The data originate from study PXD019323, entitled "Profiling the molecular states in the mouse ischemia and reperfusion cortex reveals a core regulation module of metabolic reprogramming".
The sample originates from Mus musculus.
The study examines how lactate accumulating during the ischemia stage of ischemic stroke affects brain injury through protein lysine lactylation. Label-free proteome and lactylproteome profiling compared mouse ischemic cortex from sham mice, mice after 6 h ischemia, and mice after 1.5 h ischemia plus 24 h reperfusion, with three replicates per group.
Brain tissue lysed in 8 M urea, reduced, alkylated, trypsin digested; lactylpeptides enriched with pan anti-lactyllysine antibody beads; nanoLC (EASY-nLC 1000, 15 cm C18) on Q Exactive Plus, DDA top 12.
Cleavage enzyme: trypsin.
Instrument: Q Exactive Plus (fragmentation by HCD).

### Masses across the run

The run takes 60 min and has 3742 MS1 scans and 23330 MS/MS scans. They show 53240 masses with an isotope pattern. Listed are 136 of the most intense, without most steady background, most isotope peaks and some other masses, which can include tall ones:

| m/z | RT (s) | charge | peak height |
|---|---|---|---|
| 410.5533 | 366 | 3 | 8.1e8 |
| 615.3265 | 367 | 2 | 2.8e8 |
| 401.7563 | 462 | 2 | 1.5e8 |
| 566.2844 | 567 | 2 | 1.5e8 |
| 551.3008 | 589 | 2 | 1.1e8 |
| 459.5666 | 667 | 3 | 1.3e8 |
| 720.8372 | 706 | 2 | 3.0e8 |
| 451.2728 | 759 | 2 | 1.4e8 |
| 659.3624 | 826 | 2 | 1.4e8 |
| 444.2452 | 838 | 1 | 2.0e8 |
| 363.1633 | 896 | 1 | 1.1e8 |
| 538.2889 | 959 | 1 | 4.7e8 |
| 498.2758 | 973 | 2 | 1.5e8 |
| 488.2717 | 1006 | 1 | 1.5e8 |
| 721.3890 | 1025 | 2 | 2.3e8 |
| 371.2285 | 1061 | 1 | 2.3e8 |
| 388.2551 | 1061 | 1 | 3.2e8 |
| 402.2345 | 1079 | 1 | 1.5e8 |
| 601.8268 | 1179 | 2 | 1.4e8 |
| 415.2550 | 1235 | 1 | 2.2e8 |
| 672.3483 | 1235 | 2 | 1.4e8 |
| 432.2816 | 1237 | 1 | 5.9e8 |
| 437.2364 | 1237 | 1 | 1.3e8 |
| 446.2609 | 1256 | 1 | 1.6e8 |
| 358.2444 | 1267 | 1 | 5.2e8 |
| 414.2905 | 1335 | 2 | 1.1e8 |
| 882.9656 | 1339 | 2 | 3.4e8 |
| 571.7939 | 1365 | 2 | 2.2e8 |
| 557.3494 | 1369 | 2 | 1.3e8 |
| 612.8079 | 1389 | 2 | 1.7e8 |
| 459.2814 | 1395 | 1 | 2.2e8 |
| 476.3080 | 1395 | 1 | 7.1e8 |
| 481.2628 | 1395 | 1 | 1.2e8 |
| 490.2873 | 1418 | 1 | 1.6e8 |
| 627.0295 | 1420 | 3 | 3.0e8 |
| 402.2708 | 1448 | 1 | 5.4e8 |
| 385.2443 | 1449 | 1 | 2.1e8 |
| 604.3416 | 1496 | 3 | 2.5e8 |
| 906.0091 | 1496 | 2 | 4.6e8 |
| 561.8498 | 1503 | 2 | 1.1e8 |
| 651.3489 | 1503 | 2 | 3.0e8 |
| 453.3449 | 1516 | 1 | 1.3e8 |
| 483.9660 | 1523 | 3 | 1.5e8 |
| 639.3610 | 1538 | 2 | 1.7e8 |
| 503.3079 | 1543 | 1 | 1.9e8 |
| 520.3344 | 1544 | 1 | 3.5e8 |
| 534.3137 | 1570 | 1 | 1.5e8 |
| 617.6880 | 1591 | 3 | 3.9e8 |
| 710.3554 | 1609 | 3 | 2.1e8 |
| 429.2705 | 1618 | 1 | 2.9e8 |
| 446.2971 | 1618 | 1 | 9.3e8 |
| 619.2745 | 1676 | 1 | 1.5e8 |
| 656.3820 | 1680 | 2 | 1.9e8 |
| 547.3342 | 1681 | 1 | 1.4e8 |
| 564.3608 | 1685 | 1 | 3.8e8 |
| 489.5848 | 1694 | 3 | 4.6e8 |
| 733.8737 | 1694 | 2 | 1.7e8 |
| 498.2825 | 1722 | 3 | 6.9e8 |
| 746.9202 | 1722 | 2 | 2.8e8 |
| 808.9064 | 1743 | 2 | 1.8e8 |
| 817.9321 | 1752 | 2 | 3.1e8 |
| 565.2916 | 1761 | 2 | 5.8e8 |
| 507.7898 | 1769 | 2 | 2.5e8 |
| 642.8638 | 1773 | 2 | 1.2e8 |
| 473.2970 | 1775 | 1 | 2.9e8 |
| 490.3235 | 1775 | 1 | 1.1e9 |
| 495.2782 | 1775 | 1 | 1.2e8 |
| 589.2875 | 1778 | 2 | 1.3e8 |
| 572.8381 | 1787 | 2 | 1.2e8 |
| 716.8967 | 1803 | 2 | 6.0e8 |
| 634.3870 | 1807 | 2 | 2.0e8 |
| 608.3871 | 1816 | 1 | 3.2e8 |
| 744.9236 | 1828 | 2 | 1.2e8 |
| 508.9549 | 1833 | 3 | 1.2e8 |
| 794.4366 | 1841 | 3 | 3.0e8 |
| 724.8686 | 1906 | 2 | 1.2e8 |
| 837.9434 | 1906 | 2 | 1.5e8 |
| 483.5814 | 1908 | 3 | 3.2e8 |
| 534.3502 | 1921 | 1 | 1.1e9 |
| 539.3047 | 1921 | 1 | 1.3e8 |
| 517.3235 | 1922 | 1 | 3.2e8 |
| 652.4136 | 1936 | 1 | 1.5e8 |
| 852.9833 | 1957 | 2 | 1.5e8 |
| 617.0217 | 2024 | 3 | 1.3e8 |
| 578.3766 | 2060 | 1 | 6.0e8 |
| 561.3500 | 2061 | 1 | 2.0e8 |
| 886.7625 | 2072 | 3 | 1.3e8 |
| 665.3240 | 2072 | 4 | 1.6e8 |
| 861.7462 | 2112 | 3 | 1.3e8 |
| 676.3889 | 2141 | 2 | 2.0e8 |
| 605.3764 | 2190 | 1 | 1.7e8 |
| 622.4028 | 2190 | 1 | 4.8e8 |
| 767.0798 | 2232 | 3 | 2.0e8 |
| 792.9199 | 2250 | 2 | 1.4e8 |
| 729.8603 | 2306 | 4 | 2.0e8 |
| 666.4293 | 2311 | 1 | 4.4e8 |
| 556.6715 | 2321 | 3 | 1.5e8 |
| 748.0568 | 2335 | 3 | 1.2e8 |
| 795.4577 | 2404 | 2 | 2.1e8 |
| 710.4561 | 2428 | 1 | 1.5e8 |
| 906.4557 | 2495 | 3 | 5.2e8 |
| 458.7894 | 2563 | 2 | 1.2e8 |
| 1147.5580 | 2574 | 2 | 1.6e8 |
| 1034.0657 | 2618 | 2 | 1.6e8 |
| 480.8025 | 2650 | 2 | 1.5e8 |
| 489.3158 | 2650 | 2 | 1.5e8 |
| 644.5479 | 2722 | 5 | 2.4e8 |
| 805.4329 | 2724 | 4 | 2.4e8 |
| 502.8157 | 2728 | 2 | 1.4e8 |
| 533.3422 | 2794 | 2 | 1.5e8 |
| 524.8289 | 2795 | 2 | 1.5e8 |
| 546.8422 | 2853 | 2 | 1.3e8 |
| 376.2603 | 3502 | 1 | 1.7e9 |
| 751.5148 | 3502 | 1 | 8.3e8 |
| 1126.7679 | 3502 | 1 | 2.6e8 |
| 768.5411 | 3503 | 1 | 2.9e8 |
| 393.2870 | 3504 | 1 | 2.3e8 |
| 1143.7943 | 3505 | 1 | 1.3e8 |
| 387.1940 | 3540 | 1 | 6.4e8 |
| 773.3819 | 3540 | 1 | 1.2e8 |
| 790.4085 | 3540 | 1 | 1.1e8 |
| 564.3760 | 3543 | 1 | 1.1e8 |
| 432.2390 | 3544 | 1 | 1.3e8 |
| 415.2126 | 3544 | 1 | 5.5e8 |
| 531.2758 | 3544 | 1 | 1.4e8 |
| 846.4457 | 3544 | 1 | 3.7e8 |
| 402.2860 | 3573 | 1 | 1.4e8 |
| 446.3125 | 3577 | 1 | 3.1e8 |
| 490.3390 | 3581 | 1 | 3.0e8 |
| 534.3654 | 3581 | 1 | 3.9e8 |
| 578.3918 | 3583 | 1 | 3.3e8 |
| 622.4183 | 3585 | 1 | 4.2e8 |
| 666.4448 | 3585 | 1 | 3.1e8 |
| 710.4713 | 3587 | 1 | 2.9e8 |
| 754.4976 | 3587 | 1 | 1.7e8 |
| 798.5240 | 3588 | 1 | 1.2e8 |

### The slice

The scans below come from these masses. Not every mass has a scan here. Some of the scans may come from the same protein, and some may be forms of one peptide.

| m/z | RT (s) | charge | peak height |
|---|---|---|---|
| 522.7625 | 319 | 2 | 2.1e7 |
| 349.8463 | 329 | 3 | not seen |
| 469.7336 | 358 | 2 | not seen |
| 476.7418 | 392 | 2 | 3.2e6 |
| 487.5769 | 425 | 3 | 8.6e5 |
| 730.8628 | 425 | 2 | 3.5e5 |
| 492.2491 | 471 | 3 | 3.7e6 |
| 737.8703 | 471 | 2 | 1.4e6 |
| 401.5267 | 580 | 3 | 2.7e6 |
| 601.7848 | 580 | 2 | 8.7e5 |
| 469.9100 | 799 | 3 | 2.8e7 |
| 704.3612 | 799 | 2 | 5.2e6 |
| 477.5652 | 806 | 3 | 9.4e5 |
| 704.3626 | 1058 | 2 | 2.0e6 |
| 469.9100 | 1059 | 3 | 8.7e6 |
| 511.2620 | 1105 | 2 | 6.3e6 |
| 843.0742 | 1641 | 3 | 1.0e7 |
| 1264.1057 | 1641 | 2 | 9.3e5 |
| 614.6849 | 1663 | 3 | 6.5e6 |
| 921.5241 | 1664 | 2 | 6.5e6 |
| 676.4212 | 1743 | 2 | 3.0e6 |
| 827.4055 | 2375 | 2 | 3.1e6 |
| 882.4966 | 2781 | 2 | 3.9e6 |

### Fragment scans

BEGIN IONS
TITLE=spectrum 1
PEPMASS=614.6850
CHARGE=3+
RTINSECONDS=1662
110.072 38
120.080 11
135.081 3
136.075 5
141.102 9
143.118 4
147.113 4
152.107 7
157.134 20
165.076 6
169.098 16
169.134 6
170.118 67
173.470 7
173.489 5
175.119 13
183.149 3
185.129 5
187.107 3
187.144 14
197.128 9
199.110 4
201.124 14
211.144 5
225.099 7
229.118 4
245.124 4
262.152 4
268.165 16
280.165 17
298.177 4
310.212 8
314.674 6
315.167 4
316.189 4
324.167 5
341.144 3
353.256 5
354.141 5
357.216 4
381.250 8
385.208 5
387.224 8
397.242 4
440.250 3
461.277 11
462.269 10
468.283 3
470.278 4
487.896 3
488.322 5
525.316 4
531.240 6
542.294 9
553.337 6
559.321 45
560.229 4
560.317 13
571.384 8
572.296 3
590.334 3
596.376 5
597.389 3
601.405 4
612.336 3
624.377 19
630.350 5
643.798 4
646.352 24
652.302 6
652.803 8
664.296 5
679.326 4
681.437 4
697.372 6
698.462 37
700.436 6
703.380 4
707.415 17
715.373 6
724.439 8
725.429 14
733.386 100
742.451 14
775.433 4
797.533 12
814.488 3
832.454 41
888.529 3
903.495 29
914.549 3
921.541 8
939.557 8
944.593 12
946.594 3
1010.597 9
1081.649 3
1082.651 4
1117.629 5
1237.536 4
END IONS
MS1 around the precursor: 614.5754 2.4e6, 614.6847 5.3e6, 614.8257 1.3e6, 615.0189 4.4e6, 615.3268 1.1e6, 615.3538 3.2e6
Peak assignments:
y(1) 175.119
y(2) 262.152
y(4) 462.269
y(5) 559.321
y(5) 2+ 280.165
y(6) 646.352
y(7) 733.386
y(8) 832.454
y(9) 903.495
y(10) 1117.629
b(2) 169.098
b(3) 268.165
b(4) 381.250
b(5) 468.283
b(7) 624.377
b(8) 725.429
b(9) 939.557
b(9) 2+ 470.278
b(10) 1010.597
y(2)-NH3 245.124
y(5)-NH3 542.294
y(6)-H2O 2+ 314.674
y(6)-NH3 2+ 315.167
y(7)-H2O 715.373
b(8)-H2O 707.415
b(9)-H2O 921.541
b(9)-H2O 2+ 461.277
b(12)-NH3 2+ 590.334
a(2) 141.102
a(4) 353.256
a(7) 596.376
int. PV-CO 169.134
int. VS 187.107
int. PV 197.128
int. PT 199.110
int. IS 201.124
int. PTV 298.177
int. PVI 310.212
int. TK[+86.0368] 316.189
int. VISG 357.216
int. SPTV 385.208
int. TK[+86.0368]A 387.224
int. PVISGV 553.337
Likeliest peptide: APVISGVTK[+86.0368]AVSSPTVSR (fairly high)

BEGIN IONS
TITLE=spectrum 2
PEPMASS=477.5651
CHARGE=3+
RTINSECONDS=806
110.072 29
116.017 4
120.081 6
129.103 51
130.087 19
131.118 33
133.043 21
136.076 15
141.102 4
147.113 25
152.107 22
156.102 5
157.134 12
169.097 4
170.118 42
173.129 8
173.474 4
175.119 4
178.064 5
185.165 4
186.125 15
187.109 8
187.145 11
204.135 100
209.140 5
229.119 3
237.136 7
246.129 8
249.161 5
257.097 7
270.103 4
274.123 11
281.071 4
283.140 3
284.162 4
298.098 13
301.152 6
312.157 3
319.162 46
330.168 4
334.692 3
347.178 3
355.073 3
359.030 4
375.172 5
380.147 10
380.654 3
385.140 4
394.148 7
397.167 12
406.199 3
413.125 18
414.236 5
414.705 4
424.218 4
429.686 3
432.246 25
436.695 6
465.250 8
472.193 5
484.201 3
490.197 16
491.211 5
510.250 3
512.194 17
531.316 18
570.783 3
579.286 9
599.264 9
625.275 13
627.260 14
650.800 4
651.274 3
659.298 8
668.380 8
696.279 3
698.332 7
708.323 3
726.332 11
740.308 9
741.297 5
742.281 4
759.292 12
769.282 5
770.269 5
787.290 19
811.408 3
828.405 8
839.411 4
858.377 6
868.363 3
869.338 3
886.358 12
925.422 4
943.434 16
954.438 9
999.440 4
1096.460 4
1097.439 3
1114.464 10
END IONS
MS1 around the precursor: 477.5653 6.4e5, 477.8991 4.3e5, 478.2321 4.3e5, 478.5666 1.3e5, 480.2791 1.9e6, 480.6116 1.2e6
Peak assignments:
y(1) 147.113
y(2) 204.135
y(3) 319.162
y(4) 432.246
y(5) 531.316
y(6) 668.380
y(6) 2+ 334.692
y(7) 828.405
y(7) 2+ 414.705
y(8) 943.434
y(9) 2+ 579.286
y(10) 2+ 659.298
b(2) 274.123
b(7) 999.440
y(1)-H2O 129.103
y(1)-NH3 130.087
y(2)-H2O 186.125
y(2)-NH3 187.109
y(3)-H2O 301.152
y(4)-H2O 414.236
y(8)-H2O 925.422
a(2) 246.129
int. C[+57.0215]HV 397.167
int. DC[+57.0215]H 413.125
int. HVID 465.250
int. C[+57.0215]K[+86.0368]D 490.197
int. C[+57.0215]HVI 510.250
int. DC[+57.0215]HV 512.194
int. K[+86.0368]DC[+57.0215]H 627.260
immonium H 110.072
immonium C(cam) 133.043
Likeliest peptide: LC[+57.0215]K[+86.0368]DC[+57.0215]HVIDGK (fairly high)

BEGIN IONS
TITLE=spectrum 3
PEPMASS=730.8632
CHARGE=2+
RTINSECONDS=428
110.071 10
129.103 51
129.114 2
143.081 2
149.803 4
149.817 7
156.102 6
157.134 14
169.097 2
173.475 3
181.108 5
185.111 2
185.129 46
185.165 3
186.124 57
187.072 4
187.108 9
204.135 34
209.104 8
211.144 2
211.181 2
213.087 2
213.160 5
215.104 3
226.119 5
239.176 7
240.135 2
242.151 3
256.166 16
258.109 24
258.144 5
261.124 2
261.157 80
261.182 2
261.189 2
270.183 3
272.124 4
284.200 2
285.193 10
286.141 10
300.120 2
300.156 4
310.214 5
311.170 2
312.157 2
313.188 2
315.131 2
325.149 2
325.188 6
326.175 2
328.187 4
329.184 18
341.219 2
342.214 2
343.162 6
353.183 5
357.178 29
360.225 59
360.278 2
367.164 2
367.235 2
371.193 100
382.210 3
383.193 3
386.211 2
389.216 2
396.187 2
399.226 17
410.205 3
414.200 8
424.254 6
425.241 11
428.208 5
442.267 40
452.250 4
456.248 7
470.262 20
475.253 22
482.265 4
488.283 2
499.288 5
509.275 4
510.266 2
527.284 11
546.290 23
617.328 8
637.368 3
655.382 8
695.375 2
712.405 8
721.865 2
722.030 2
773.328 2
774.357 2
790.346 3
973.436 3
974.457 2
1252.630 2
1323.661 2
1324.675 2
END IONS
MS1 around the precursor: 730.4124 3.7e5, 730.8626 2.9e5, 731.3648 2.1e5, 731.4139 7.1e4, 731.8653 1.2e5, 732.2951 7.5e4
Peak assignments:
y(2) 204.135
y(3) 261.157
y(4) 389.216
y(5) 488.283
y(11) 1252.630
y(12) 1323.661
b(2) 209.104
b(7) 773.328
b(8) 973.436
y(1)-H2O 129.103
y(2)-H2O 186.124
y(2)-NH3 187.108
a(2) 181.108
precursor-H2O 2+ 721.865
immonium H 110.071
y(12) iso1 1324.675
Likeliest peptide: HAGTYDQK[+72.0211]VQGGK (fairly high)

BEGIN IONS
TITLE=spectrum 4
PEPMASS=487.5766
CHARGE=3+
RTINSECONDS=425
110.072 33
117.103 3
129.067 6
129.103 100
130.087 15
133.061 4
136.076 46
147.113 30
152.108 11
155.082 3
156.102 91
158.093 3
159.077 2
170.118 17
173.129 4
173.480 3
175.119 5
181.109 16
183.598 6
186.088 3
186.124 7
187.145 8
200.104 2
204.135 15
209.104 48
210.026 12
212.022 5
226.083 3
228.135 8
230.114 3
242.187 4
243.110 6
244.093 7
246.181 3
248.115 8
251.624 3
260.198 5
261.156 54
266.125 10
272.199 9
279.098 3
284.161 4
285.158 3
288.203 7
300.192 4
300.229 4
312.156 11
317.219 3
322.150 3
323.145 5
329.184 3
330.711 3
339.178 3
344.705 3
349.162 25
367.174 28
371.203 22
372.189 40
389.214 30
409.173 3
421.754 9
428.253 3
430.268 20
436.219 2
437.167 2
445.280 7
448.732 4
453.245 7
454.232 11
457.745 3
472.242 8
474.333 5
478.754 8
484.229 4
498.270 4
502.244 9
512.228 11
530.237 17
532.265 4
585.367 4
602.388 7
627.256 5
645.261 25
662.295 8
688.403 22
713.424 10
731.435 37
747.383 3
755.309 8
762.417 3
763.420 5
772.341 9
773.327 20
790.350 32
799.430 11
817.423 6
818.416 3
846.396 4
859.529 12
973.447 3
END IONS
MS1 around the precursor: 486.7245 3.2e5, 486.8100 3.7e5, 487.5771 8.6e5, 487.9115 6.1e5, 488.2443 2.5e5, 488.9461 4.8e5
The same neutral mass as scan 3, at another charge and at about the same time. Recurring here: that scan's b(2), b(7), b(8), y(2), y(3) and y(4).
Peak assignments:
y(1) 147.113
y(2) 204.135
y(3) 261.156
y(4) 389.214
y(6) 688.403
y(6) 2+ 344.705
b(2) 209.104
b(3) 266.125
b(4) 367.174
b(5) 530.237
b(6) 645.261
b(7) 773.327
b(8) 973.447
y(1)-H2O 129.103
y(1)-NH3 130.087
y(2)-H2O 186.124
y(4)-H2O 371.203
y(4)-NH3 372.189
y(7)-NH3 799.430
b(3)-H2O 248.115
b(4)-H2O 349.162
b(5)-H2O 512.228
b(6)-H2O 627.256
b(7)-H2O 755.309
a(2) 181.109
a(4) 339.178
a(5) 502.244
int. AG 129.067
int. QG-CO 158.093
int. GT 159.077
int. QG 186.088
int. VQ 228.135
int. AGT 230.114
int. QGG 243.110
int. DQ 244.093
int. K[+72.0211]V-CO 272.199
int. YD 279.098
int. VQG 285.158
int. K[+72.0211]V 300.192
int. QK[+72.0211] 329.184
int. QK[+72.0211]V 428.253
int. GTYD 437.167
immonium H 110.072
immonium Y 136.076
Likeliest peptide: HAGTYDQK[+72.0211]VQGGK (fairly high)

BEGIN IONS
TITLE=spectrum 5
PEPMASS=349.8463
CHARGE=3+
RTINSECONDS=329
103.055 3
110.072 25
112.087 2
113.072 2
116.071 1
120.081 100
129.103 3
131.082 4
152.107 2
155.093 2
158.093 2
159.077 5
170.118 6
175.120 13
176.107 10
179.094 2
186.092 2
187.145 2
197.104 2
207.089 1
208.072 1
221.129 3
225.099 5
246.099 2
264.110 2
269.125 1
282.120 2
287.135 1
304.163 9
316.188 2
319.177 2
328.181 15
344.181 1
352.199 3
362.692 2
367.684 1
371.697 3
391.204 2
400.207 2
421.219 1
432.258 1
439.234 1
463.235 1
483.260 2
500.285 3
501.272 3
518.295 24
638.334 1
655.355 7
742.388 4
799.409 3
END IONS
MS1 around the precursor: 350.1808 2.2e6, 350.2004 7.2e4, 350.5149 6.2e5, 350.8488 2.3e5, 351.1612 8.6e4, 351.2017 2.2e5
Peak assignments:
y(1) 175.120
y(2) 304.163
y(3) 518.295
y(4) 655.355
y(4) 2+ 328.181
y(5) 742.388
y(5) 2+ 371.697
y(6) 799.409
y(6) 2+ 400.207
y(1)-NH3 158.093
y(2)-NH3 287.135
y(3)-H2O 500.285
y(3)-NH3 501.272
y(4)-NH3 638.334
y(4)-H2O 2+ 319.177
y(5)-H2O 2+ 362.692
y(6)-H2O 2+ 391.204
a(2) 221.129
int. TG-CO 131.082
int. TG 159.077
int. SH-CO 197.104
int. SH-H2O 207.089
int. SH 225.099
int. GSH-H2O 264.110
int. GSH 282.120
int. K[+86.0368]E-CO 316.188
int. K[+86.0368]E 344.181
int. HK[+86.0368] 352.199
int. SHK[+86.0368]-H2O 421.219
int. SHK[+86.0368] 439.234
immonium H 110.072
immonium R-NH3 112.087
immonium F 120.081
Likeliest peptide: FTGSHK[+86.0368]ER (fairly high)

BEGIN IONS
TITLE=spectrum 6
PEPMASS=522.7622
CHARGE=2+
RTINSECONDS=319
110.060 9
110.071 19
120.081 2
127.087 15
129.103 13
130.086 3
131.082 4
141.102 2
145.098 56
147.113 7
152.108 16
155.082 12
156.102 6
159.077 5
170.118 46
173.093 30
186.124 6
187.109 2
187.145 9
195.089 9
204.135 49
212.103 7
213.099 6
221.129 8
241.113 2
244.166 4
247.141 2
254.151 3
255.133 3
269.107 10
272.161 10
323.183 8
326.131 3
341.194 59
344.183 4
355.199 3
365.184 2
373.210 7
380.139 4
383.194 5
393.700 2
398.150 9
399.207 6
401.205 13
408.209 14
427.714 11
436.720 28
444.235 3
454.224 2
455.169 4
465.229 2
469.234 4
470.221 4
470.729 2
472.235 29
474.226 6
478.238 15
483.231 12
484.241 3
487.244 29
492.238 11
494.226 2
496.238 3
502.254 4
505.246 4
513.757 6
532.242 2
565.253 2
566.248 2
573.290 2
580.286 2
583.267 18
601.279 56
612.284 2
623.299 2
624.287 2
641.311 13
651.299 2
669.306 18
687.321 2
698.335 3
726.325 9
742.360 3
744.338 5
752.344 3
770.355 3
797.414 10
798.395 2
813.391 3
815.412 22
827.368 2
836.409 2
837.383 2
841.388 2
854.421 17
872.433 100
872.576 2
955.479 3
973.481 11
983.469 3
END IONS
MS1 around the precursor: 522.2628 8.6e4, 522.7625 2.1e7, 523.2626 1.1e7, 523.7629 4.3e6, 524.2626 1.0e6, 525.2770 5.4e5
Peak assignments:
y(1) 147.113
y(2) 204.135
y(3) 341.194
y(4) 472.235
y(5) 601.279
y(6) 815.412
y(6) 2+ 408.209
y(7) 872.433
y(7) 2+ 436.720
y(8) 973.481
y(8) 2+ 487.244
b(2) 173.093
b(5) 573.290
b(7) 841.388
y(1)-H2O 129.103
y(1)-NH3 130.086
y(2)-H2O 186.124
y(2)-NH3 187.109
y(3)-H2O 323.183
y(4)-H2O 454.224
y(5)-H2O 583.267
y(6)-H2O 2+ 399.207
y(7)-H2O 854.421
y(7)-H2O 2+ 427.714
y(8)-H2O 2+ 478.238
b(2)-H2O 155.082
b(3)-H2O 212.103
a(2) 145.098
a(7) 813.391
precursor-H2O 2+ 513.757
int. TG-CO 131.082
int. TG 159.077
int. HG 195.089
int. MH-CO 241.113
int. GK[+86.0368]-CO 244.166
int. MH 269.107
int. GK[+86.0368] 272.161
int. MHG 326.131
int. K[+86.0368]E 344.183
int. TGK[+86.0368]-H2O 355.199
int. TGK[+86.0368] 373.210
int. EMH-H2O 380.139
int. GK[+86.0368]E-H2O 383.194
int. EMH 398.150
int. GK[+86.0368]E 401.205
int. EMHG 455.169
int. TGK[+86.0368]E 502.254
int. GK[+86.0368]EM 532.242
int. K[+86.0368]EMH 612.284
immonium H 110.071
Likeliest peptide: ATGK[+86.0368]EMHGK (fairly high)

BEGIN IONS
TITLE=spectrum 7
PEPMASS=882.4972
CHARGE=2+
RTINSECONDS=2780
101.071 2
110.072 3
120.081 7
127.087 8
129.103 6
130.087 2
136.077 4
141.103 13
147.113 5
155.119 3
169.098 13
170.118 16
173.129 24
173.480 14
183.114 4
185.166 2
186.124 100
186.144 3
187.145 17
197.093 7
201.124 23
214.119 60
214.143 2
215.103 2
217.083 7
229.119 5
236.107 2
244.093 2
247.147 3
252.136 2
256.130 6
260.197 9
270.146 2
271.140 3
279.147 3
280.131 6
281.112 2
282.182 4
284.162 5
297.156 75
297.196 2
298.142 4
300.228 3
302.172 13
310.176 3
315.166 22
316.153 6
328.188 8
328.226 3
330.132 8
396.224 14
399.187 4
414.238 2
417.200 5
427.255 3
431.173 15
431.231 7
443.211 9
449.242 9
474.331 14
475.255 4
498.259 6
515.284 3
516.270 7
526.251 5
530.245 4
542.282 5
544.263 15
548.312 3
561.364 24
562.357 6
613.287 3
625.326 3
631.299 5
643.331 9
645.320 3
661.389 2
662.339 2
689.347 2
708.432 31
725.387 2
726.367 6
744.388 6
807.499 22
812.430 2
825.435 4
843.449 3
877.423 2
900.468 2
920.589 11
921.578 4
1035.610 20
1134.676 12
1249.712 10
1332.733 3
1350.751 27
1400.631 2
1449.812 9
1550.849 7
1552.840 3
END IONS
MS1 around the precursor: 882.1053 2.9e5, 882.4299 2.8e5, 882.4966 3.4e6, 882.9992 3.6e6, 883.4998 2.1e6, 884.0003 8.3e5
Peak assignments:
y(1) 147.113
y(2) 260.197
y(3) 474.331
y(4) 561.364
y(5) 708.432
y(6) 807.499
y(7) 920.589
y(8) 1035.610
y(9) 1134.676
y(10) 1249.712
y(11) 1350.751
y(12) 1449.812
y(13) 1550.849
b(2) 214.119
b(3) 315.166
b(4) 414.238
b(5) 515.284
y(1)-H2O 129.103
y(1)-NH3 130.087
y(11)-H2O 1332.733
b(2)-NH3 197.093
b(3)-H2O 297.156
b(3)-NH3 298.142
b(4)-H2O 396.224
b(5)-NH3 498.259
b(6)-NH3 613.287
b(13)-NH3 2+ 744.388
a(2) 186.124
int. VT-CO 173.129
int. VT-H2O 183.114
int. VT 201.124
int. DV 215.103
int. TD 217.083
int. DI 229.119
int. VF 247.147
int. SK[+86.0368]-H2O 284.162
int. K[+86.0368]I-CO 300.228
int. SK[+86.0368] 302.172
int. VTD 316.153
int. VDI 328.188
int. K[+86.0368]I 328.226
int. DVD 330.132
int. TVTD 417.200
int. VDIV 427.255
int. FSK[+86.0368]-H2O 431.231
int. FSK[+86.0368] 449.242
int. DIVF 475.255
int. VFSK[+86.0368] 548.312
immonium F 120.081
Likeliest peptide: NVTVTDVDIVFSK[+86.0368]IK (fairly high)

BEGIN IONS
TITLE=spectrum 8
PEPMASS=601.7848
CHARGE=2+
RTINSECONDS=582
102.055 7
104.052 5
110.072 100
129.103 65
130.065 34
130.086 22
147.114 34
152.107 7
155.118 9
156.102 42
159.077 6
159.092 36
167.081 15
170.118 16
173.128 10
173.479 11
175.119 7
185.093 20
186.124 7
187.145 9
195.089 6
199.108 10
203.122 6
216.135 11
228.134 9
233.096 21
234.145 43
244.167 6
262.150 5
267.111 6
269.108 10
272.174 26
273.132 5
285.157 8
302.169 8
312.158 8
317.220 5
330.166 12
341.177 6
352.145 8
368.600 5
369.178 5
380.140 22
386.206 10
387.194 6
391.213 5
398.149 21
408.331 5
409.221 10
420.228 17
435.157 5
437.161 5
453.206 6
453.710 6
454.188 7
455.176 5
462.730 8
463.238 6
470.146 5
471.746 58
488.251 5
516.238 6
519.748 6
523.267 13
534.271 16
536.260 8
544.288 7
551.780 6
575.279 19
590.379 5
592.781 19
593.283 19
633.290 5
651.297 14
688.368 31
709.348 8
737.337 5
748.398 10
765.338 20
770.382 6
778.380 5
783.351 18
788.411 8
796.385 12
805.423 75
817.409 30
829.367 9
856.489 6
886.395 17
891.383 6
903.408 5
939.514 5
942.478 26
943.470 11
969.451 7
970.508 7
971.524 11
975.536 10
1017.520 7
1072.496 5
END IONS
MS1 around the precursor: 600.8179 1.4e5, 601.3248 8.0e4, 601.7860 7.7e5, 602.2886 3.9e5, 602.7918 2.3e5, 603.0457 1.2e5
Peak assignments:
y(1) 147.114
y(2) 234.145
y(3) 420.228
y(4) 534.271
y(5) 748.398
y(6) 805.423
y(7) 942.478
y(7) 2+ 471.746
b(3) 398.149
b(4) 455.176
b(6) 783.351
y(1)-H2O 129.103
y(1)-NH3 130.086
y(2)-H2O 216.135
y(6)-NH3 788.411
y(7)-H2O 2+ 462.730
y(7)-NH3 2+ 463.238
b(3)-H2O 380.140
b(4)-H2O 437.161
b(5)-H2O 651.297
b(6)-H2O 765.338
a(1) 102.055
a(2) 233.096
precursor-H2O 2+ 592.781
precursor-NH3 2+ 593.283
int. HG 195.089
int. MH 269.108
int. GK[+86.0368]N 386.206
int. HGK[+86.0368] 409.221
int. HGK[+86.0368]N 523.267
immonium M 104.052
immonium H 110.072
immonium W 159.092
Likeliest peptide: EMHGK[+86.0368]NWSK (fairly high)

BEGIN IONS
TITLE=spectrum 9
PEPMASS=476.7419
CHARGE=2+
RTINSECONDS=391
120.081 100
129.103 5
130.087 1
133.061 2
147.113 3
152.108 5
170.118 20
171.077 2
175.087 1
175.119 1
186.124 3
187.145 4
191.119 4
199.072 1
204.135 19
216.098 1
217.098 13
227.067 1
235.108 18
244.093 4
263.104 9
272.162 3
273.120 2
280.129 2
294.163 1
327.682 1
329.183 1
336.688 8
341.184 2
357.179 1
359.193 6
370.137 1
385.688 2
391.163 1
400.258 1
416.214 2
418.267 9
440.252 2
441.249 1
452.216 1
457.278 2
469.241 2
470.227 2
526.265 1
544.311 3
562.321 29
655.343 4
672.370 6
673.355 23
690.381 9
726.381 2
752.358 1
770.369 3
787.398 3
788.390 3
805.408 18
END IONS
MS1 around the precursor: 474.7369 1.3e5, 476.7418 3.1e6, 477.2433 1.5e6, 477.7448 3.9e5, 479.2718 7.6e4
Peak assignments:
y(1) 147.113
y(2) 204.135
y(3) 418.267
y(5) 562.321
y(6) 690.381
y(7) 805.408
b(2) 263.104
b(3) 391.163
y(1)-H2O 129.103
y(1)-NH3 130.087
y(2)-H2O 186.124
y(3)-H2O 400.258
y(4)-H2O 457.278
y(5)-H2O 544.311
y(6)-H2O 672.370
y(6)-NH3 673.355
y(6)-H2O 2+ 336.688
y(7)-H2O 787.398
a(2) 235.108
int. QS 216.098
int. DQ 244.093
int. GK[+86.0368] 272.162
int. QSG 273.120
int. GK[+86.0368]G 329.183
int. SGK[+86.0368]-H2O 341.184
int. SGK[+86.0368] 359.193
int. SGK[+86.0368]G 416.214
immonium F 120.081
Likeliest peptide: FDQSGK[+86.0368]GK (fairly high)

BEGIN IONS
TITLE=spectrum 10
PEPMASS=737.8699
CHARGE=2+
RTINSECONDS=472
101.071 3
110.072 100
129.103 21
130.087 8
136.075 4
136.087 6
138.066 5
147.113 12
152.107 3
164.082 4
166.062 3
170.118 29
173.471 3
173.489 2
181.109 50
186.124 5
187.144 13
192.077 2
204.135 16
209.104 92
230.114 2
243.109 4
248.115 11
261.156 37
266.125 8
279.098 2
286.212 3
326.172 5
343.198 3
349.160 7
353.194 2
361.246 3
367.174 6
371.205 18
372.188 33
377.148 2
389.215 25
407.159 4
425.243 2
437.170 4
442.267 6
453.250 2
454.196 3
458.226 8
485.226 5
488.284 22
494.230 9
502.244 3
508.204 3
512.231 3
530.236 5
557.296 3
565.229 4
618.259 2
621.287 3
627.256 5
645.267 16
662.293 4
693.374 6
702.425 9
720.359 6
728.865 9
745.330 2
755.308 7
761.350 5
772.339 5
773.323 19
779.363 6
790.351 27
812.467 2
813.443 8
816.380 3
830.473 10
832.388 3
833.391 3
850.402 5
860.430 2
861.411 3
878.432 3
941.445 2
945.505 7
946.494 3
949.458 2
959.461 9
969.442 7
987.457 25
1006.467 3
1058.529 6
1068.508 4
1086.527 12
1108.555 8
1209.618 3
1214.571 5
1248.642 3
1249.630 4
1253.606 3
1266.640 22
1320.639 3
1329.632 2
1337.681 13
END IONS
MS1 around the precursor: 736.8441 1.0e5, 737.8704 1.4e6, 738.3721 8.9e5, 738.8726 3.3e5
Against scan 3, this peptide measures about 14.01 Da heavier. The peaks in common include that scan's b(2), b(7), y(2), y(3), y(4) and y(5). Moved by the same mass: scan 3's b(8) to 987.457, y(11) to 1266.640, y(12) to 1337.681.
Peak assignments:
y(1) 147.113
y(2) 204.135
y(3) 261.156
y(4) 389.215
y(5) 488.284
y(6) 702.425
y(7) 830.473
y(8) 945.505
y(9) 1108.555
y(10) 1209.618
y(11) 1266.640
y(12) 1337.681
b(2) 209.104
b(3) 266.125
b(4) 367.174
b(5) 530.236
b(6) 645.267
b(7) 773.323
b(8) 987.457
b(8) 2+ 494.230
b(9) 1086.527
b(10) 1214.571
y(1)-H2O 129.103
y(1)-NH3 130.087
y(2)-H2O 186.124
y(4)-H2O 371.205
y(4)-NH3 372.188
y(6)-NH3 2+ 343.198
y(7)-NH3 813.443
y(11)-H2O 1248.642
y(12)-NH3 1320.639
b(3)-H2O 248.115
b(4)-H2O 349.160
b(5)-H2O 512.231
b(6)-H2O 627.256
b(7)-H2O 755.308
b(8)-H2O 969.442
b(8)-H2O 2+ 485.226
b(9)-H2O 1068.508
b(11)-H2O 1253.606
a(2) 181.109
a(5) 502.244
a(7) 745.330
a(8) 959.461
a(9) 1058.529
precursor-H2O 2+ 728.865
int. AGT 230.114
int. QGG 243.109
int. YD 279.098
int. YDQ 407.159
int. GTYD 437.170
int. QK[+86.0368]V 442.267
int. DQK[+86.0368] 458.226
int. TYDQ 508.204
int. DQK[+86.0368]V 557.296
int. YDQK[+86.0368] 621.287
immonium Q 101.071
immonium H 110.072
immonium Y 136.075
Likeliest peptide: HAGTYDQK[+86.0368]VQGGK (fairly high)

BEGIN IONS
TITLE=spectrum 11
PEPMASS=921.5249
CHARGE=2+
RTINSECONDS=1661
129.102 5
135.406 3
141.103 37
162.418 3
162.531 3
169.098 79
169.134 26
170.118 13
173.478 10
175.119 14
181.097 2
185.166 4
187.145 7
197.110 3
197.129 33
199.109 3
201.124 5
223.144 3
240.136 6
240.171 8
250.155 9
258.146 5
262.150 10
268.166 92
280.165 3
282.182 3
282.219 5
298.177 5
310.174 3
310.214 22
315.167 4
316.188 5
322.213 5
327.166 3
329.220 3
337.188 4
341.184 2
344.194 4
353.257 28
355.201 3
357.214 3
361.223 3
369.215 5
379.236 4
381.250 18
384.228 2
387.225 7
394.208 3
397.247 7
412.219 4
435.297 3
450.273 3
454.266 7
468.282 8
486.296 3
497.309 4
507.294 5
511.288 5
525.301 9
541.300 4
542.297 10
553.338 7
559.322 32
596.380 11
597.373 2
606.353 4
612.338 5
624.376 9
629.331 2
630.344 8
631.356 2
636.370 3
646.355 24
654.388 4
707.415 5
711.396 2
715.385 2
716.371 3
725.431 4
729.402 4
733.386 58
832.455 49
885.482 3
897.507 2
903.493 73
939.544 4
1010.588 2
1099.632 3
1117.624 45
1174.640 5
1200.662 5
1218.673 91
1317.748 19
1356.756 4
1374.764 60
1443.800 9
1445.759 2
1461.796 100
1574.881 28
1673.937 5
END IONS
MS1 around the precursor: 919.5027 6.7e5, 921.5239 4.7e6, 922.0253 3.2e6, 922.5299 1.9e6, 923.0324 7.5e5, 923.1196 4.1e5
The same neutral mass as scan 1, in a different charge state and at about the same time. Shared peaks include that scan's y(1), y(2), y(5), y(6), y(7), y(8), y(9) and y(10).
Peak assignments:
y(1) 175.119
y(2) 262.150
y(3) 361.223
y(5) 559.322
y(6) 646.355
y(7) 733.386
y(8) 832.455
y(9) 903.493
y(10) 1117.624
y(11) 1218.673
y(12) 1317.748
y(13) 1374.764
y(14) 1461.796
y(15) 1574.881
y(16) 1673.937
b(2) 169.098
b(3) 268.166
b(4) 381.250
b(5) 468.282
b(6) 525.301
b(7) 624.376
b(10) 1010.588
y(3)-NH3 344.194
y(5)-NH3 542.297
y(6)-NH3 629.331
y(9)-H2O 885.482
y(11)-H2O 1200.662
y(13)-H2O 1356.756
b(3)-H2O 250.155
b(5)-H2O 450.273
b(6)-H2O 507.294
b(8)-H2O 707.415
a(2) 141.103
a(3) 240.171
a(4) 353.257
a(6) 497.309
a(7) 596.380
int. PV-CO 169.134
int. PT-H2O 181.097
int. PV 197.129
int. PT 199.109
int. IS 201.124
int. ISG-H2O 240.136
int. ISG 258.146
int. PTV-H2O 280.165
int. PTV 298.177
int. PVI 310.214
int. TK[+86.0368] 316.188
int. VISG 357.214
int. TK[+86.0368]A-H2O 369.215
int. TK[+86.0368]A 387.225
int. PVIS 397.247
int. PVISG 454.266
int. VTK[+86.0368]A 486.296
int. PVISGV 553.338
Likeliest peptide: APVISGVTK[+86.0368]AVSSPTVSR (fairly high)

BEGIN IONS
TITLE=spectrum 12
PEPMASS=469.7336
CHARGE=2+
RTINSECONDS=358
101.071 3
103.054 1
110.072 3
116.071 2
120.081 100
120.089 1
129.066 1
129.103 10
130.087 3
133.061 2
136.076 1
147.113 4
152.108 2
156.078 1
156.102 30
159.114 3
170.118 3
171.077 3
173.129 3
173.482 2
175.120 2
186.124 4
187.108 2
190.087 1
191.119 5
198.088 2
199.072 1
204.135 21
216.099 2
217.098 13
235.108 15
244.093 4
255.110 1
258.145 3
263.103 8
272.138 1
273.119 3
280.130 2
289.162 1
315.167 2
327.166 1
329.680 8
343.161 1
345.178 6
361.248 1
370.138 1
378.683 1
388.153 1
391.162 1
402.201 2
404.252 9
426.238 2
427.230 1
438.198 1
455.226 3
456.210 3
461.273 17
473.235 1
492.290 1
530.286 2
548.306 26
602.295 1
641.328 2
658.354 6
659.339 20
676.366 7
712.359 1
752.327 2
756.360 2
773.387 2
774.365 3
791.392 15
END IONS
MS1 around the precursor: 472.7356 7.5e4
Against scan 9, this peptide measures about 14.02 Da lighter. The peaks in common include scan 9's b(2), b(3), y(1) and y(2). Moved by the same mass: scan 9's y(3) to 404.252, y(5) to 548.306, y(6) to 676.366, y(7) to 791.392.
Peak assignments:
y(1) 147.113
y(2) 204.135
y(3) 404.252
y(4) 461.273
y(5) 548.306
y(6) 676.366
y(7) 791.392
b(2) 263.103
b(3) 391.162
y(1)-H2O 129.103
y(1)-NH3 130.087
y(2)-H2O 186.124
y(2)-NH3 187.108
y(6)-H2O 658.354
y(6)-NH3 659.339
y(6)-H2O 2+ 329.680
y(7)-H2O 773.387
y(7)-NH3 774.365
a(2) 235.108
int. QS-H2O 198.088
int. QS 216.099
int. DQ 244.093
int. QSG-H2O 255.110
int. GK[+72.0211] 258.145
int. QSG 273.119
int. GK[+72.0211]G 315.167
int. SGK[+72.0211]-H2O 327.166
int. SGK[+72.0211] 345.178
int. SGK[+72.0211]G 402.201
int. QSGK[+72.0211] 473.235
immonium Q 101.071
immonium F 120.081
Likeliest peptide: FDQSGK[+72.0211]GK (fairly high)

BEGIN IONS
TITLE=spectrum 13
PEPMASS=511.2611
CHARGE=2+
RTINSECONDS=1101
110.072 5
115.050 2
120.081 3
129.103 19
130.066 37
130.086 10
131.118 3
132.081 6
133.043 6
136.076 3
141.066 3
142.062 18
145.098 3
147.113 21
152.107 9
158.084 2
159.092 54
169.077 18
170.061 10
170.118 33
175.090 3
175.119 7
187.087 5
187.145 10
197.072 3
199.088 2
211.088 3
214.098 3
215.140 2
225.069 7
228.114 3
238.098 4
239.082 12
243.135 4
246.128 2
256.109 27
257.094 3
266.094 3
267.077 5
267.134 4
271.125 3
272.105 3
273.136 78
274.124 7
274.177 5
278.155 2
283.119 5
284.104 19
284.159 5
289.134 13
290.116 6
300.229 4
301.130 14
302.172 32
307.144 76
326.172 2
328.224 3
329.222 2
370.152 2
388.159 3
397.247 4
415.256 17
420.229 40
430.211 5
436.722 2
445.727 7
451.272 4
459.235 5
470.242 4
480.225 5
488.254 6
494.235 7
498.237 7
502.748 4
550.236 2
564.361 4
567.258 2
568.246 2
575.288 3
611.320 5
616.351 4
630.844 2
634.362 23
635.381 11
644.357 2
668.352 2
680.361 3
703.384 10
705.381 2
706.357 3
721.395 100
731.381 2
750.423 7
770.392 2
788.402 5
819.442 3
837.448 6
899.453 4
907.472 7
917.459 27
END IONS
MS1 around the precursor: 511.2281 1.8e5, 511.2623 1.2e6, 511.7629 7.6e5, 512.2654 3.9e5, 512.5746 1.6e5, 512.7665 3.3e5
Peak assignments:
y(1) 147.113
y(2) 307.144
y(3) 420.229
y(4) 634.362
y(5) 721.395
y(6) 907.472
b(2) 301.130
b(3) 388.159
y(1)-H2O 129.103
y(1)-NH3 130.086
y(2)-H2O 289.134
y(2)-NH3 290.116
y(4)-H2O 616.351
y(5)-H2O 703.384
y(6)-NH3 2+ 445.727
b(2)-H2O 283.119
b(2)-NH3 284.104
b(3)-H2O 370.152
a(2) 273.136
precursor-NH3 2+ 502.748
int. LC[+57.0215]-CO 246.128
int. LC[+57.0215] 274.124
int. SK[+86.0368]-CO 274.177
int. SK[+86.0368]-H2O 284.159
int. K[+86.0368]L-CO 300.229
int. SK[+86.0368] 302.172
int. K[+86.0368]L 328.224
int. SK[+86.0368]L-H2O 397.247
int. SK[+86.0368]L 415.256
int. WSK[+86.0368]-H2O 470.242
int. WSK[+86.0368] 488.254
int. SK[+86.0368]LC[+57.0215] 575.288
immonium C(cam) 133.043
immonium W 159.092
Likeliest peptide: NWSK[+86.0368]LC[+57.0215]K (fairly high)

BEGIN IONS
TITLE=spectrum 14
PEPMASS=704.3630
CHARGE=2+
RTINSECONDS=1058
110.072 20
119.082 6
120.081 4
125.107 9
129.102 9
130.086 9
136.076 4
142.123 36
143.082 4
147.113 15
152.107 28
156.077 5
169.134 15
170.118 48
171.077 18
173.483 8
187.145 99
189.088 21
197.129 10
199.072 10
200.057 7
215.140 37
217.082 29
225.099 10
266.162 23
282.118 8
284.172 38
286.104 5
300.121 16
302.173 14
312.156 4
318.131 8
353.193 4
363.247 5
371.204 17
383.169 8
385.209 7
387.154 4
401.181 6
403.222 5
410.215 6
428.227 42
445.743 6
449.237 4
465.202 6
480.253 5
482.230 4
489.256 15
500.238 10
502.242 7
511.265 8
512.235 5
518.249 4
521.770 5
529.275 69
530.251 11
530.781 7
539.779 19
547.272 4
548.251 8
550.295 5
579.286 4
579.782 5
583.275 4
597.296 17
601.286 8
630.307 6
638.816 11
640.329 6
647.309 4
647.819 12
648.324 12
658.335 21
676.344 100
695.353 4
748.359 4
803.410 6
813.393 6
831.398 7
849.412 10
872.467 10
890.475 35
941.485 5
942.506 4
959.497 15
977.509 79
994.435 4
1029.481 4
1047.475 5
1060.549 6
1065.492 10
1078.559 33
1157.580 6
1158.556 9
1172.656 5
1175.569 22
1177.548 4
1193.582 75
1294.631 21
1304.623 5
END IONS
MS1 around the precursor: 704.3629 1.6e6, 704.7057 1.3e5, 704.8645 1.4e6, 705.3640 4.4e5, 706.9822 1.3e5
Peak assignments:
y(1) 147.113
y(2) 284.172
y(3) 371.204
y(4) 428.227
y(5) 529.275
y(6) 676.344
y(7) 890.475
y(7) 2+ 445.743
y(8) 977.509
y(8) 2+ 489.256
y(9) 1078.559
y(9) 2+ 539.779
y(10) 1193.582
y(10) 2+ 597.296
y(11) 1294.631
y(11) 2+ 647.819
b(2) 215.140
b(5) 518.249
y(1)-H2O 129.102
y(1)-NH3 130.086
y(2)-H2O 266.162
y(3)-H2O 353.193
y(4)-H2O 410.215
y(5)-H2O 511.265
y(6)-H2O 658.335
y(7)-H2O 872.467
y(8)-H2O 959.497
y(8)-H2O 2+ 480.253
y(9)-H2O 1060.549
y(9)-H2O 2+ 530.781
y(10)-H2O 1175.569
y(11)-H2O 2+ 638.816
b(2)-H2O 197.129
b(3)-H2O 312.156
b(5)-H2O 500.238
a(2) 187.145
a(3) 302.173
precursor-H2O 2+ 695.353
int. TS-H2O 171.077
int. TS 189.088
int. TD-H2O 199.072
int. TD 217.082
int. SH 225.099
int. GSH 282.118
int. TDT-H2O 300.121
int. TDT 318.131
int. TGSH 383.169
int. TSK[+86.0368]-H2O 385.209
int. TSK[+86.0368] 403.222
int. SK[+86.0368]F 449.237
immonium H 110.072
immonium F 120.081
y(11) 2+ iso1 648.324
Likeliest peptide: LTDTSK[+86.0368]FTGSHK (fairly high)

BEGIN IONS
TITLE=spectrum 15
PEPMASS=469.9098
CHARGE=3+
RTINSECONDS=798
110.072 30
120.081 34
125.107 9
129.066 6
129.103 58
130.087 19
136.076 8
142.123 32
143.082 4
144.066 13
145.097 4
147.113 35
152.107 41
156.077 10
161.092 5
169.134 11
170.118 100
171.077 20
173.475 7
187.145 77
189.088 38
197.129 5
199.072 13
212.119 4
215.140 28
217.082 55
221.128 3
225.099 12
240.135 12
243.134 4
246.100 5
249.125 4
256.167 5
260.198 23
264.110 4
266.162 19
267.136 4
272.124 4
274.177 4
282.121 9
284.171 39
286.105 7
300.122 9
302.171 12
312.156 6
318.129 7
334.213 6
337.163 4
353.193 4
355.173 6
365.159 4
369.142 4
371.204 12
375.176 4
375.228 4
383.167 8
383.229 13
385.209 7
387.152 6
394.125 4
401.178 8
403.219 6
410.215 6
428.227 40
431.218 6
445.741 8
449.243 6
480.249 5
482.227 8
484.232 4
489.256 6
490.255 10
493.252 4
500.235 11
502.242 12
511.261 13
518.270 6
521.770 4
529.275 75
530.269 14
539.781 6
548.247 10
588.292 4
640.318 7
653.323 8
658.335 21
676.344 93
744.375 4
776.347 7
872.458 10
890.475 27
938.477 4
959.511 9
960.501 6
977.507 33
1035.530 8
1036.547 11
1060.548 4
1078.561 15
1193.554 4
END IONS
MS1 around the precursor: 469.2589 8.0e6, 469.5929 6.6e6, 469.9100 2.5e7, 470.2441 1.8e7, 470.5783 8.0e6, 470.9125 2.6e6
Same neutral mass as scan 14, at another charge, but 4 min earlier. Recurring here: that scan's y(5), y(6), y(7), y(7) 2+, y(8), y(8) 2+, y(9) and y(9) 2+.
Peak assignments:
y(1) 147.113
y(2) 284.171
y(3) 371.204
y(4) 428.227
y(5) 529.275
y(6) 676.344
y(7) 890.475
y(7) 2+ 445.741
y(8) 977.507
y(8) 2+ 489.256
y(9) 1078.561
y(9) 2+ 539.781
b(2) 215.140
b(4) 431.218
y(1)-H2O 129.103
y(1)-NH3 130.087
y(2)-H2O 266.162
y(3)-H2O 353.193
y(4)-H2O 410.215
y(5)-H2O 511.261
y(6)-H2O 658.335
y(7)-H2O 872.458
y(8)-H2O 2+ 480.249
y(9)-H2O 1060.548
y(10)-H2O 2+ 588.292
b(2)-H2O 197.129
b(3)-H2O 312.156
b(5)-H2O 500.235
a(2) 187.145
a(3) 302.171
a(4) 403.219
int. TS-CO 161.092
int. TS-H2O 171.077
int. TS 189.088
int. TD-H2O 199.072
int. TD 217.082
int. FT-CO 221.128
int. SH 225.099
int. FT 249.125
int. GSH-H2O 264.110
int. GSH 282.121
int. TDT-H2O 300.122
int. TDT 318.129
int. TGSH 383.167
int. SK[+86.0368]F 449.243
immonium H 110.072
immonium F 120.081
Likeliest peptide: LTDTSK[+86.0368]FTGSHK (fairly high)

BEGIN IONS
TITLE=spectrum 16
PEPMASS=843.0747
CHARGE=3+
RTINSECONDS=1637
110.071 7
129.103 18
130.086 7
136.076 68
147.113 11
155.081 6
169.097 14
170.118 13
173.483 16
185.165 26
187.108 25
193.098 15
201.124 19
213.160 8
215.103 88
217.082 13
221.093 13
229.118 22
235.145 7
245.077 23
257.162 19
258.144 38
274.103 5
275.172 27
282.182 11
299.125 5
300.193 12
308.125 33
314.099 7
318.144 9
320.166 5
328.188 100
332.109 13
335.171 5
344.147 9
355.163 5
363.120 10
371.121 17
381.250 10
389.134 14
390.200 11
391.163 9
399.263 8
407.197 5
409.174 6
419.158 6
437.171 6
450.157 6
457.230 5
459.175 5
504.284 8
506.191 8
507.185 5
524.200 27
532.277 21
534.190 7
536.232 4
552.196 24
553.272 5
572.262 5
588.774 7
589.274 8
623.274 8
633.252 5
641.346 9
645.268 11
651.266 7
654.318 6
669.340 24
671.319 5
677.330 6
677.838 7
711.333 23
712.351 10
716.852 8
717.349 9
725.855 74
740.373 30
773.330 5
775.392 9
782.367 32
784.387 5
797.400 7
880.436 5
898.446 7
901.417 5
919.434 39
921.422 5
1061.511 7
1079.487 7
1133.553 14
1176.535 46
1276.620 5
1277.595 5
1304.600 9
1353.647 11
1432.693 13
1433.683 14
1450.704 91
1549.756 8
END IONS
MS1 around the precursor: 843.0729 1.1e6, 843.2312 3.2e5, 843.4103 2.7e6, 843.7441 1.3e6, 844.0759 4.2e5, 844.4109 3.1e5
Peak assignments:
y(1) 147.113
y(2) 275.172
y(3) 390.200
y(4) 553.272
y(5) 654.318
y(6) 711.333
y(7) 782.367
y(8) 919.434
y(9) 1133.553
y(11) 1353.647
y(11) 2+ 677.330
y(12) 1450.704
y(12) 2+ 725.855
y(13) 1549.756
y(13) 2+ 775.392
b(2) 215.103
b(3) 328.188
b(6) 671.319
y(1)-H2O 129.103
y(1)-NH3 130.086
y(2)-H2O 257.162
y(2)-NH3 258.144
y(4)-NH3 536.232
y(8)-H2O 901.417
y(12)-H2O 1432.693
y(12)-NH3 1433.683
y(12)-H2O 2+ 716.852
y(12)-NH3 2+ 717.349
a(2) 187.108
a(3) 300.193
int. PG 155.081
int. LV-CO 185.165
int. GY-CO 193.098
int. DL-CO 201.124
int. LV 213.160
int. ES 217.082
int. GY 221.093
int. DL 229.118
int. DE 245.077
int. ESG 274.103
int. SGY 308.125
int. DES-H2O 314.099
int. PGY 318.144
int. DES 332.109
int. VDE 344.147
int. DESG 389.134
int. SGYV 407.197
int. ESGY 437.171
int. LVDE 457.230
int. PGYK[+86.0368] 532.277
int. PGYK[+86.0368]H 669.340
int. PGYK[+86.0368]HA 740.373
immonium H 110.071
immonium Y 136.076
y(11) 2+ iso1 677.838
Likeliest peptide: VDLVDESGYVPGYK[+86.0368]HAGTYDQK (fairly high)

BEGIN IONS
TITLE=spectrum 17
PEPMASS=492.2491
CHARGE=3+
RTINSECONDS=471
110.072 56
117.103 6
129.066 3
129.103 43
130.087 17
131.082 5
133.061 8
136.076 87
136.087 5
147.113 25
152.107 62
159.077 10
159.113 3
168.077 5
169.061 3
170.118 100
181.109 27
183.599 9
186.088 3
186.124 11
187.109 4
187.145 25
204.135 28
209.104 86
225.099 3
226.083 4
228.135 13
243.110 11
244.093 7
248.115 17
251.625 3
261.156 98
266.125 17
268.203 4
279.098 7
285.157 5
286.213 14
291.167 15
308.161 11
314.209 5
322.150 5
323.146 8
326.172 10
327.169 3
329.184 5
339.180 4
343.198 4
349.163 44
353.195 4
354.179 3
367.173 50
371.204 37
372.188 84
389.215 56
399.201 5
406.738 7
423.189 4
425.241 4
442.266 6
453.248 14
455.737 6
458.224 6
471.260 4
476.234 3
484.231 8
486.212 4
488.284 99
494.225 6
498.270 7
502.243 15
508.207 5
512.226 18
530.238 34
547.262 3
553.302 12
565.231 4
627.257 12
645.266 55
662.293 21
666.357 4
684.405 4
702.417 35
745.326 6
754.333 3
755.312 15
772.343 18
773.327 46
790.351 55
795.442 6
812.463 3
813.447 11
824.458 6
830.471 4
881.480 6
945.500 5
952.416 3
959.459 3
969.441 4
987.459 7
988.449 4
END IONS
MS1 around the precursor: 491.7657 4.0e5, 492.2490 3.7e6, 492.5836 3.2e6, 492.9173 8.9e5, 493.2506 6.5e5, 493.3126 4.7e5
Same neutral mass as scan 10, at another charge and at about the same time. Shared peaks include that scan's y(1), y(2), y(3), y(4), y(5), y(6), y(7) and y(8).
Peak assignments:
y(1) 147.113
y(2) 204.135
y(3) 261.156
y(3) 2+ 131.082
y(4) 389.215
y(5) 488.284
y(6) 702.417
y(7) 830.471
y(8) 945.500
b(2) 209.104
b(3) 266.125
b(4) 367.173
b(5) 530.238
b(6) 645.266
b(7) 773.327
b(8) 987.459
y(1)-H2O 129.103
y(1)-NH3 130.087
y(2)-H2O 186.124
y(2)-NH3 187.109
y(4)-H2O 371.204
y(4)-NH3 372.188
y(5)-NH3 471.260
y(6)-NH3 2+ 343.198
y(7)-NH3 813.447
b(3)-H2O 248.115
b(4)-H2O 349.163
b(5)-H2O 512.226
b(6)-H2O 627.257
b(7)-H2O 755.312
b(8)-H2O 969.441
a(2) 181.109
a(4) 339.180
a(5) 502.243
a(7) 745.326
a(8) 959.459
int. AG 129.066
int. GT 159.077
int. QG 186.088
int. VQ 228.135
int. QGG 243.110
int. DQ 244.093
int. YD 279.098
int. VQG 285.157
int. K[+86.0368]V-CO 286.213
int. K[+86.0368]V 314.209
int. QK[+86.0368]V 442.266
int. DQK[+86.0368] 458.224
int. TYDQ 508.207
immonium H 110.072
immonium Y 136.076
Likeliest peptide: HAGTYDQK[+86.0368]VQGGK (fairly high)

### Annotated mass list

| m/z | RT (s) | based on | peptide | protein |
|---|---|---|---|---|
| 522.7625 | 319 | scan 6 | ATGK[+86.0368]EMHGK | Tppp |
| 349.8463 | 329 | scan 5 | FTGSHK[+86.0368]ER | Tppp |
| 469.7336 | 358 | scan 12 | FDQSGK[+72.0211]GK | Tppp |
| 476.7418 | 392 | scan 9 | FDQSGK[+86.0368]GK | Tppp |
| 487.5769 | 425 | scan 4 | HAGTYDQK[+72.0211]VQGGK | Tppp |
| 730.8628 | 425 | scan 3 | HAGTYDQK[+72.0211]VQGGK | Tppp |
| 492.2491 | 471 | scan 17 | HAGTYDQK[+86.0368]VQGGK | Tppp |
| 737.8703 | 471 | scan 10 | HAGTYDQK[+86.0368]VQGGK | Tppp |
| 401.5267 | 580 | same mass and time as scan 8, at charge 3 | EMHGK[+86.0368]NWSK | Tppp |
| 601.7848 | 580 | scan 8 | EMHGK[+86.0368]NWSK | Tppp |
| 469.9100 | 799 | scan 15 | LTDTSK[+86.0368]FTGSHK | Tppp |
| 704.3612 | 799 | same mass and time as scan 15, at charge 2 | LTDTSK[+86.0368]FTGSHK | Tppp |
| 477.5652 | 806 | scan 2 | LC[+57.0215]K[+86.0368]DC[+57.0215]HVIDGK | Tppp |
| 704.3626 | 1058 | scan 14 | LTDTSK[+86.0368]FTGSHK | Tppp |
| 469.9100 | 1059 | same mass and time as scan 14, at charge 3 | LTDTSK[+86.0368]FTGSHK | Tppp |
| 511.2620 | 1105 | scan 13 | NWSK[+86.0368]LC[+57.0215]K | Tppp |
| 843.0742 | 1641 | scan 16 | VDLVDESGYVPGYK[+86.0368]HAGTYDQK | Tppp |
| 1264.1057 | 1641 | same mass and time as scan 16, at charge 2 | VDLVDESGYVPGYK[+86.0368]HAGTYDQK | Tppp |
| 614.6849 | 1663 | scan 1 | APVISGVTK[+86.0368]AVSSPTVSR | Tppp |
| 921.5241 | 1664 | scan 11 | APVISGVTK[+86.0368]AVSSPTVSR | Tppp |
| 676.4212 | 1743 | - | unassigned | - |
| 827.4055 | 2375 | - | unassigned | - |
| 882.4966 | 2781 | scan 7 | NVTVTDVDIVFSK[+86.0368]IK | Tppp |

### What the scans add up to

- Scans 1, 2, 3, 4, 5, 6, 7, 8, 9, 10, 11, 12, 13, 14, 15, 16 and 17: 11 peptides of Tubulin polymerization-promoting protein (Tppp, Q7TQD2). These scans cover residues 65-103, 147-186 and 192-218 of its 218 residues.